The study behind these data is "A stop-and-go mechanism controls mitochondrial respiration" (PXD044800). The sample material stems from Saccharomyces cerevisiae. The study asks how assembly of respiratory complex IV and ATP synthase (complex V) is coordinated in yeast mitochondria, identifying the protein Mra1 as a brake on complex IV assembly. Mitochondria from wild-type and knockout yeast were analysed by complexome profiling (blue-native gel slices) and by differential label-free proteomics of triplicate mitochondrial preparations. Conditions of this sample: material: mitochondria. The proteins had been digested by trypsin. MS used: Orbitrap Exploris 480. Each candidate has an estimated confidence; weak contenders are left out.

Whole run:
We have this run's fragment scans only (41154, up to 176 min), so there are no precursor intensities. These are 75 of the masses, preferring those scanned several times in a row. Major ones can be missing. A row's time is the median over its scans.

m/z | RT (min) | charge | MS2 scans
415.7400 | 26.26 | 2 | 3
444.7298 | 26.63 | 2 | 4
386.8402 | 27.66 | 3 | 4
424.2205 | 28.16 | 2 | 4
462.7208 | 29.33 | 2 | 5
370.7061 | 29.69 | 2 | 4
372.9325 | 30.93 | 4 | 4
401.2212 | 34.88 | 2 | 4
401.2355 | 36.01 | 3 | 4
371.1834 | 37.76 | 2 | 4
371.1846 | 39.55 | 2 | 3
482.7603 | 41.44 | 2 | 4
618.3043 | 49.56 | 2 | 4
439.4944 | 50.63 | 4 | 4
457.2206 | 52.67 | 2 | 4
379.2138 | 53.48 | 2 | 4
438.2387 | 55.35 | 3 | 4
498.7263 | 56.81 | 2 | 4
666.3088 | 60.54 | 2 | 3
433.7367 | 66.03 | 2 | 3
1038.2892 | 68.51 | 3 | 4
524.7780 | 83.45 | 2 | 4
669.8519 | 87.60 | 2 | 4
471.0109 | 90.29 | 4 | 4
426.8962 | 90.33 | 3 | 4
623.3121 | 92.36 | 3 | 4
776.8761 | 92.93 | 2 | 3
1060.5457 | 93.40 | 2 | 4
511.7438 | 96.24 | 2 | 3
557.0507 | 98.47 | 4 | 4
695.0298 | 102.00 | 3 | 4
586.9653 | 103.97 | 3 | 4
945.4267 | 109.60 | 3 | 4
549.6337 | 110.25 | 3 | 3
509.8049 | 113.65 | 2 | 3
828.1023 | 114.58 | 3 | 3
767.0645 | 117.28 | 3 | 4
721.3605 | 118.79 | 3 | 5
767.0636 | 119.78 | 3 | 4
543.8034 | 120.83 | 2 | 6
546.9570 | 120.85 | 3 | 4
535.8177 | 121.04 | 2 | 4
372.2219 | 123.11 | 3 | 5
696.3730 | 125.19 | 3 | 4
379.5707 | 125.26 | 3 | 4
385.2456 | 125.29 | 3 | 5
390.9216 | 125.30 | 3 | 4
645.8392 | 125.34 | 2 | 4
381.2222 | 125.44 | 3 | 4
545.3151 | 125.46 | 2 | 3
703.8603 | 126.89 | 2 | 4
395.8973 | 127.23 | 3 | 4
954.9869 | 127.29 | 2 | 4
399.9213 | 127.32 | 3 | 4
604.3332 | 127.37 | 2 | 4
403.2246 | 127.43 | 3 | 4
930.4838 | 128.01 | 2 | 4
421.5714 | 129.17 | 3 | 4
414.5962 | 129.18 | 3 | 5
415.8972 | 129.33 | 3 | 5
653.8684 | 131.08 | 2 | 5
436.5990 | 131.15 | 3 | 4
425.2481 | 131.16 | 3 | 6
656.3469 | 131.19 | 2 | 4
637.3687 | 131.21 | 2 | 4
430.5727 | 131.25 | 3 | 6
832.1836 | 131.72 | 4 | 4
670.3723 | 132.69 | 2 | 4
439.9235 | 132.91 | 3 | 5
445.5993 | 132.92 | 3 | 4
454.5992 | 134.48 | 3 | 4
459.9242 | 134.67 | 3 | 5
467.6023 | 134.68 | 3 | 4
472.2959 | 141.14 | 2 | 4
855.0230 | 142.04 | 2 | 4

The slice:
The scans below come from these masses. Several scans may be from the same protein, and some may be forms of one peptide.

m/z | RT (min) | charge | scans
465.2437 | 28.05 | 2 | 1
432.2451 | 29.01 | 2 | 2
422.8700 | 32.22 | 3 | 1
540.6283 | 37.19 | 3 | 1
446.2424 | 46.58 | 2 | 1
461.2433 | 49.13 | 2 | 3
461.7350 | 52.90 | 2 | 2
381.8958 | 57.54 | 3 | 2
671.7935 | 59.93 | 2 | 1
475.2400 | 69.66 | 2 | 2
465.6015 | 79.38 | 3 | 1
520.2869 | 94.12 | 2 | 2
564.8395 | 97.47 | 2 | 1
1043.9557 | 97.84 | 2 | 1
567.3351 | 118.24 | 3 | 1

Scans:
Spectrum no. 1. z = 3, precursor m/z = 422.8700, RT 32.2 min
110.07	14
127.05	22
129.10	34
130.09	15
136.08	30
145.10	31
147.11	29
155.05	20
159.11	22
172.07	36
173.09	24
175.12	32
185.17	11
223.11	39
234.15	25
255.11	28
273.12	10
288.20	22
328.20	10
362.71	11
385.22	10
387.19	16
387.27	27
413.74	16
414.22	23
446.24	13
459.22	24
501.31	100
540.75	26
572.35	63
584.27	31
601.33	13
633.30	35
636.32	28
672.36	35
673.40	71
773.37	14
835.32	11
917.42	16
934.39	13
Candidate: VSYGSHSSEVSK
Certainty: firm
Protein: Cytochrome b termination protein 1 (CBT1, P36038)
Fragment annotation:
110.07	imm H
129.10	y1-18
130.09	y1-17
136.08	imm Y
147.11	y1
159.11	a2
234.15	y2
387.19	y7^2
459.22	y9^2
540.75	y10^2
584.27	y11^2
636.32	y6
773.37	y7
934.39	b9
Likely interfering peptide: GNTANVLR, 2+, precursor 422.74. Ions: b2 172.07, y1 175.12, b3 273.12, y2 288.20, y3 387.27, y4 501.31, y5 572.35, y6 673.40

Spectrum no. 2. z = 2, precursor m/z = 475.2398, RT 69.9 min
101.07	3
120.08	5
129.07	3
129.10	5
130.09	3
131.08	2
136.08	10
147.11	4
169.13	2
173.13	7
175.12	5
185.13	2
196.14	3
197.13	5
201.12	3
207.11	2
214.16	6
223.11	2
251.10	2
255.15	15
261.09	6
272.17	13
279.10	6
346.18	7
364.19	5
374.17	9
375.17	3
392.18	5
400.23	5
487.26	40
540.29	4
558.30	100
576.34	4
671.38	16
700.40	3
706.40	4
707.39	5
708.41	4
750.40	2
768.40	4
Candidate: (+27.99)-YSIASQPR
Certainty: fair
Runners-up: YS(+27.99)IASQPR (speculative)
The doubt is over which residue is modified.
Protein: Single-stranded DNA-binding protein RIM1, mitochondrial (RIM1, P32445)
Fragment annotation (first sequence):
101.07	imm Q
136.08	imm Y
173.13	int(SI-28)
175.12	y1
185.13	int(IA)
201.12	int(SI)
251.10	a2
255.15	y2-17
261.09	b2-18
272.17	y2
279.10	b2
364.19	a3
374.17	b3-18
392.18	b3
400.23	y3
487.26	y4
540.29	y5-18
558.30	y5
671.38	y6

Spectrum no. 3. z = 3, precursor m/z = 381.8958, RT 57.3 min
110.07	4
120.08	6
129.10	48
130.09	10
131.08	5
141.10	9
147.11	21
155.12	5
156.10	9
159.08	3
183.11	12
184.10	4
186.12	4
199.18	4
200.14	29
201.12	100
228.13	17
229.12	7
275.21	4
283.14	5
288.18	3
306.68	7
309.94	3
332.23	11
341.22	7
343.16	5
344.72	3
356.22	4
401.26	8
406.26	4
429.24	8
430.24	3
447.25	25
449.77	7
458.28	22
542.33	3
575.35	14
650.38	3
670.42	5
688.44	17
Candidate: DINLLKN(+0.98)GKK
Certainty: firm
Protein: Single-stranded DNA-binding protein RIM1, mitochondrial (RIM1, P32445)
Fragment annotation:
129.10	y1-18
130.09	y1-17
147.11	y1
186.12	int(GK)
200.14	int(IN-28)
201.12	a2
228.13	int(IN)
229.12	b2
275.21	y2
288.18	y5^2
332.23	y3
341.22	int(INL)
343.16	b3
344.72	y6^2
401.26	y7^2
430.24	y4-17
447.25	y4
449.77	y8-17^2
458.28	y8^2
575.35	y5
688.44	y6

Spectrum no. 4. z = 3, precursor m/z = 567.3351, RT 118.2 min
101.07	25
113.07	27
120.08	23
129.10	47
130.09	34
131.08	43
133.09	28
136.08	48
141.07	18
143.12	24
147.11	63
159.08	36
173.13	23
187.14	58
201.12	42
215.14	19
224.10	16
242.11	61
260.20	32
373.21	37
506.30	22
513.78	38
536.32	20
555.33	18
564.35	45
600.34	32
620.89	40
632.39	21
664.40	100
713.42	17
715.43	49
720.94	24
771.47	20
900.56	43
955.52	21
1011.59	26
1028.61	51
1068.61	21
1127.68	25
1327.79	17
Candidate: GTTLSLVQK(+57.02)DINLLK
Certainty: good
Protein: Single-stranded DNA-binding protein RIM1, mitochondrial (RIM1, P32445)
Fragment annotation:
101.07	imm Q
129.10	y1-18
130.09	y1-17
131.08	a2
141.07	b2-18
147.11	y1
159.08	b2
173.13	int(LS-28)
187.14	y3^2
201.12	int(LS)
215.14	int(TL)
242.11	b3-18
260.20	y2
373.21	b4
506.30	y8-17^2
564.35	y9^2
620.89	y10^2
664.40	y11^2
715.43	y6
720.94	y12^2
771.47	y13^2
900.56	y7
1011.59	y8-17
1028.61	y8
1127.68	y9
1327.79	y11

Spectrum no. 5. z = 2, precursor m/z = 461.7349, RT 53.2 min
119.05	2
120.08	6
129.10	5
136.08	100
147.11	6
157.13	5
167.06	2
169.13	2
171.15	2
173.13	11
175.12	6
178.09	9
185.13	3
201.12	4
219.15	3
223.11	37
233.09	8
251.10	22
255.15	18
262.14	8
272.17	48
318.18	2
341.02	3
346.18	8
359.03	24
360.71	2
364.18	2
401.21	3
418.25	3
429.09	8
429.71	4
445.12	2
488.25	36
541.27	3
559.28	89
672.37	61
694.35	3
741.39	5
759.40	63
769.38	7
Candidate: YSIASQ(+0.98)PR
Certainty: firm
Protein: Single-stranded DNA-binding protein RIM1, mitochondrial (RIM1, P32445)
Fragment annotation:
136.08	imm Y
157.13	int(IA-28)
173.13	int(SI-28)
175.12	y1
185.13	int(IA)
201.12	int(SI)
223.11	a2
233.09	b2-18
251.10	b2
255.15	y2-17
272.17	y2
346.18	b3-18
364.18	b3
401.21	y3
488.25	y4
541.27	y5-18
559.28	y5
672.37	y6
741.39	y7-18
759.40	y7

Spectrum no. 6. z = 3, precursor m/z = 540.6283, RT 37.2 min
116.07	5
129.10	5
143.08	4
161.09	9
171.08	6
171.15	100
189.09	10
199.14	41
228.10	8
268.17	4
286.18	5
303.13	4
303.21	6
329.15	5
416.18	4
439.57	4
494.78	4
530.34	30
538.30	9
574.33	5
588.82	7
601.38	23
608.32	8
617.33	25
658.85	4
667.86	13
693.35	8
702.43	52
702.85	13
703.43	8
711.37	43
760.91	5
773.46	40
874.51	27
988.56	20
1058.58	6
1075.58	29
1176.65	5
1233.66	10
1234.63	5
Candidate: VVSTGTSNTATAGAVRK
Certainty: firm
Protein: Mitochondrial genome maintenance protein MGM101 (MGM101, P32787)
Fragment annotation:
129.10	y1-18
161.09	int(ST-28)
171.08	int(ST-18)
171.15	a2
189.09	int(ST)
199.14	b2
268.17	b3-18
286.18	b3
303.13	int(TSN)
303.21	y2
494.78	y10^2
530.34	y5
538.30	y11^2
588.82	y12^2
601.38	y6
608.32	y13-18^2
617.33	y13^2
658.85	y14-18^2
667.86	y14^2
702.43	y7
702.85	y15-17^2
711.37	y15^2
760.91	y16^2
773.46	y8
874.51	y9
988.56	y10
1075.58	y11
1233.66	y13

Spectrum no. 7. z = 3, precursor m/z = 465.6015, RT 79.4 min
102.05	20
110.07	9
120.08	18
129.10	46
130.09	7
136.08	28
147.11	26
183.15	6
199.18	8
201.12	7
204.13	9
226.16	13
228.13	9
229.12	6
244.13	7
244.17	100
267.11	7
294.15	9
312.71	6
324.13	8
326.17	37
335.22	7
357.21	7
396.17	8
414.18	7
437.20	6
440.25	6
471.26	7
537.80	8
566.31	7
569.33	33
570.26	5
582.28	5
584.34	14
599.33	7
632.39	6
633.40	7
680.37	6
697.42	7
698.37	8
Candidate: VQKDLIEPLDPK
Certainty: firm
Protein: Mitochondrial genome maintenance protein MGM101 (MGM101, P32787)
Fragment annotation:
102.05	imm E
129.10	y1-18
130.09	y1-17
147.11	y1
226.16	y2-18
228.13	b2
244.17	y2
326.17	int(PLD)
471.26	b4
569.33	y5
584.34	b5
697.42	b6
698.37	y6

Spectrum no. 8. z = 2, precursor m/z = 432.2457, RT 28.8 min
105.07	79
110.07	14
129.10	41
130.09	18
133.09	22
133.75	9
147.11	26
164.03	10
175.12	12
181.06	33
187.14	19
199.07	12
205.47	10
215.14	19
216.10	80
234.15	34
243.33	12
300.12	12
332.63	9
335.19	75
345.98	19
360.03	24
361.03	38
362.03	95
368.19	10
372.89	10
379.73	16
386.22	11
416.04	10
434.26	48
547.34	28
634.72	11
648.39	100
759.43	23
Candidate: SQTIVTSK
Certainty: firm
Protein: Mitochondrial genome maintenance protein MGM101 (MGM101, P32787)
Fragment annotation:
129.10	y1-18
130.09	y1-17
147.11	y1
187.14	int(TI-28)
199.07	b2-17
215.14	int(TI)
216.10	b2
234.15	y2
300.12	b3-17
335.19	y3
379.73	y7-18^2
434.26	y4
547.34	y5
648.39	y6
759.43	y7-17

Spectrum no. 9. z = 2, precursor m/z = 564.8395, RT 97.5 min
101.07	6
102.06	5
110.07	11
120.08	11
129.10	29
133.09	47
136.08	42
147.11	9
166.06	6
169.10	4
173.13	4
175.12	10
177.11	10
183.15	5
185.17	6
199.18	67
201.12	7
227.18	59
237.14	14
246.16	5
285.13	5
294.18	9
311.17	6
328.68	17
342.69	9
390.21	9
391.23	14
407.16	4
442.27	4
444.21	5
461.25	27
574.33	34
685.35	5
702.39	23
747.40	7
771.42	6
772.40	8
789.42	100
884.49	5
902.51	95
Candidate: LLLSQLATNR
Certainty: firm
Protein: Cytochrome b termination protein 1 (CBT1, P36038)
Fragment annotation:
101.07	imm Q
173.13	int(LS-28)
175.12	y1
199.18	a2
201.12	int(LS)
227.18	b2
342.69	y6-18^2
390.21	y3
444.21	y4-17
461.25	y4
574.33	y5
685.35	y6-17
702.39	y6
771.42	y7-18
772.40	y7-17
789.42	y7
884.49	y8-18
902.51	y8

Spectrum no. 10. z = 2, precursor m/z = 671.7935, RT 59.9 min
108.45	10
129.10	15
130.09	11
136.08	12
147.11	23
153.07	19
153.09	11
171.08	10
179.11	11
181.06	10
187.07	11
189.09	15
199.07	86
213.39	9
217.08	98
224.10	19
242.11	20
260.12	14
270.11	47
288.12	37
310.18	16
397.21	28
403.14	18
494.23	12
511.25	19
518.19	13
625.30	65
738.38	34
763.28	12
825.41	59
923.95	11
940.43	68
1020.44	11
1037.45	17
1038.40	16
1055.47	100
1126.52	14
Candidate: (+27.99)-STADDSLNNSYK
Certainty: good
Protein: Mitochondrial genome maintenance protein MGM101 (MGM101, P32787)
Fragment annotation:
129.10	y1-18
130.09	y1-17
136.08	imm Y
147.11	y1
187.07	int(AD)
189.09	a2
199.07	b2-18
217.08	b2
260.12	a3
270.11	b3-18
288.12	b3
310.18	y2
397.21	y3
403.14	b4
494.23	y4-17
511.25	y4
625.30	y5
738.38	y6
825.41	y7
940.43	y8
1037.45	y9-18
1055.47	y9
1126.52	y10

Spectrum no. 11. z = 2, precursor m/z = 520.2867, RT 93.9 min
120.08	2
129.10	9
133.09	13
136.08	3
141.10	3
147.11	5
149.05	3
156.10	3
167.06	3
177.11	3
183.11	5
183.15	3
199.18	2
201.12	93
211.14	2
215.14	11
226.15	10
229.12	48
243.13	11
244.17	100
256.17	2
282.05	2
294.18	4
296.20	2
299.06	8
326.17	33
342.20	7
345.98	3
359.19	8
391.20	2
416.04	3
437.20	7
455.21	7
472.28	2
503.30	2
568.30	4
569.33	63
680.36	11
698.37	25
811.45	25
Compared with scan 7, the neutral mass is about 355.22 Da lighter. Shared peaks include scan 7's y1, y2, y5 and y6. Moved by the same mass: scan 7's b5 to 229.12 (b2 here), b6 to 342.20 (b3 here).
Candidate: DLIEPLDPK
Certainty: firm
Protein: Mitochondrial genome maintenance protein MGM101 (MGM101, P32787)
Fragment annotation:
129.10	y1-18
147.11	y1
183.15	int(PL-28)
201.12	a2
211.14	int(PL)
215.14	int(IE-28)
226.15	y2-18
229.12	b2
243.13	int(IE)
244.17	y2
326.17	int(PLD)
342.20	b3
359.19	y3
455.21	int(EPLD)
472.28	y4
568.30	b5
569.33	y5
680.36	y6-18
698.37	y6
811.45	y7

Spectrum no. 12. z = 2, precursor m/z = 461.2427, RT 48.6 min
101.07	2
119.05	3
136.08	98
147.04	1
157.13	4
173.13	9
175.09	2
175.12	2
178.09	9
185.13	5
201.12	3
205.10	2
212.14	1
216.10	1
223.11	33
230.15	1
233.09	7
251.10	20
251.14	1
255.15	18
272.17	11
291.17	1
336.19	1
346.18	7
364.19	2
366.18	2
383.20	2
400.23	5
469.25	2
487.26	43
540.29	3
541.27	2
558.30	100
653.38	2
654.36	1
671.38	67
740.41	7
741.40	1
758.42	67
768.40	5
Against scan 5, this peptide measures about 0.98 Da lighter. Recurring here: that scan's b2, b3, y1 and y2. Moved by the same mass: that scan's y3 to 400.23, y4 to 487.26, y5 to 558.30, y6 to 671.38, y7 to 758.42.
Candidate: YSIASQPR
Certainty: firm
Protein: Single-stranded DNA-binding protein RIM1, mitochondrial (RIM1, P32445)
Fragment annotation:
101.07	imm Q
136.08	imm Y
157.13	int(IA-28)
173.13	int(SI-28)
175.12	y1
185.13	int(IA)
201.12	int(SI)
216.10	int(SQ)
223.11	a2
233.09	b2-18
251.10	b2
255.15	y2-17
272.17	y2
346.18	b3-18
364.19	b3
383.20	y3-17
400.23	y3
469.25	y4-18
487.26	y4
540.29	y5-18
541.27	y5-17
558.30	y5
654.36	y6-17
671.38	y6
740.41	y7-18
758.42	y7

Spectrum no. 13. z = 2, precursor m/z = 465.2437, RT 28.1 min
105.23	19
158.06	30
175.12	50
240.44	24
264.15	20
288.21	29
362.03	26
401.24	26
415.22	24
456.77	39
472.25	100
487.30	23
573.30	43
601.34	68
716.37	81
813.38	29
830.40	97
Candidate: VNDNQAIR
Certainty: firm
Protein: Putative mitochondrial cysteine synthase (MCY1, P53206)
Fragment annotation:
175.12	y1
288.21	y2
487.30	y4
601.34	y5
716.37	y6
813.38	y7-17
830.40	y7

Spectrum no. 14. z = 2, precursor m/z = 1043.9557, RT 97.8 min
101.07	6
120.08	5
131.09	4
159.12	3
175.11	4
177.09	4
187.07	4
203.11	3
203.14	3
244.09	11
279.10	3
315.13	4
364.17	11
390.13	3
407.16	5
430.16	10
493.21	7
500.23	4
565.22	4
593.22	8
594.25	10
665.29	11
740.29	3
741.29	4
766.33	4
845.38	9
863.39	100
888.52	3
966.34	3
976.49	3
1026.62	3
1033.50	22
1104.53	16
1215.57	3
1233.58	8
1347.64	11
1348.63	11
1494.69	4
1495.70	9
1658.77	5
Candidate: GEQDYFNEAGIPTATEGC(+57.02)K
Certainty: firm
Protein: Mitochondrial genome maintenance protein MGM101 (MGM101, P32787)
Fragment annotation:
101.07	imm Q
120.08	imm F
187.07	b2
244.09	int(QD)
279.10	int(DY)
315.13	b3
364.17	y3
407.16	int(QDY)
430.16	b4
493.21	y4
500.23	int(PTATE)
565.22	a5
593.22	b5
594.25	y5
665.29	y6
740.29	b6
766.33	y7
845.38	y8-18
863.39	y8
966.34	b8-17
976.49	y9
1033.50	y10
1104.53	y11
1215.57	y12-18
1233.58	y12
1347.64	y13
1494.69	y14

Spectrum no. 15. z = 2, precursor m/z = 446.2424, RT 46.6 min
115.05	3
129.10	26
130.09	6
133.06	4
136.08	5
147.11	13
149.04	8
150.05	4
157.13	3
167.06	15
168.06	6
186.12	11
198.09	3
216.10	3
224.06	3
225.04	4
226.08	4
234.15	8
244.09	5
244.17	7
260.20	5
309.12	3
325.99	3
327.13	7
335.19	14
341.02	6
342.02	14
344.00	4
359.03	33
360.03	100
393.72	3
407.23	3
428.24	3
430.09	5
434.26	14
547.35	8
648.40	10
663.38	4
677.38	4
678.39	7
Relative to scan 8, the neutral mass is about 27.99 Da heavier. Recurring here: scan 8's y1, y2, y3, y4, y5 and y6. Moved by the same mass: that scan's b2 to 244.09.
Candidate: (+27.99)-SQTIVTSK
Certainty: good
Protein: Mitochondrial genome maintenance protein MGM101 (MGM101, P32787)
Fragment annotation:
129.10	y1-18
130.09	y1-17
147.11	y1
216.10	a2
226.08	b2-18
234.15	y2
244.09	b2
327.13	b3-18
335.19	y3
434.26	y4
547.35	y5
648.40	y6

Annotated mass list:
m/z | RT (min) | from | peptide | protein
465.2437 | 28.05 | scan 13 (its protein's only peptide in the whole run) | VNDNQAIR | MCY1 (rests on one peptide)
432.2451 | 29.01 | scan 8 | SQTIVTSK | MGM101
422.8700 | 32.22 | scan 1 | VSYGSHSSEVSK | CBT1
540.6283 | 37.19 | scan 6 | VVSTGTSNTATAGAVRK | MGM101
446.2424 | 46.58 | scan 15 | (+27.99)-SQTIVTSK | MGM101
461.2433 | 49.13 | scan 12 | YSIASQPR | RIM1
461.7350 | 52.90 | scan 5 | YSIASQ(+0.98)PR | RIM1
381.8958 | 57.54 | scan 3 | DINLLKN(+0.98)GKK | RIM1
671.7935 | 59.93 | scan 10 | (+27.99)-STADDSLNNSYK | MGM101
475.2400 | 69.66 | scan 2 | (+27.99)-YSIASQPR (site uncertain) | RIM1
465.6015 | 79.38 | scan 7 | VQKDLIEPLDPK | MGM101
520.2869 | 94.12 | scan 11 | DLIEPLDPK | MGM101
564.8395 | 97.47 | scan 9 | LLLSQLATNR | CBT1
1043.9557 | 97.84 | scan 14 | GEQDYFNEAGIPTATEGC(+57.02)K | MGM101
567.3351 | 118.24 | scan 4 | GTTLSLVQK(+57.02)DINLLK | RIM1

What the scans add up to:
- Scans 1 and 9: 2 peptides of Cytochrome b termination protein 1 (CBT1, P36038). These scans cover residues 2-13 and 240-249 of its 271 residues.
- Scans 2, 3, 4, 5 and 12: 3 peptides of Single-stranded DNA-binding protein RIM1, mitochondrial (RIM1, P32445). These scans cover residues 46-53 and 103-121 of its 135 residues.
- Scans 6, 7, 8, 10, 11, 14 and 15: 6 peptides of Mitochondrial genome maintenance protein MGM101 (MGM101, P32787). These scans cover residues 23-39, 82-93, 117-128, 164-171 and 191-209 of its 269 residues.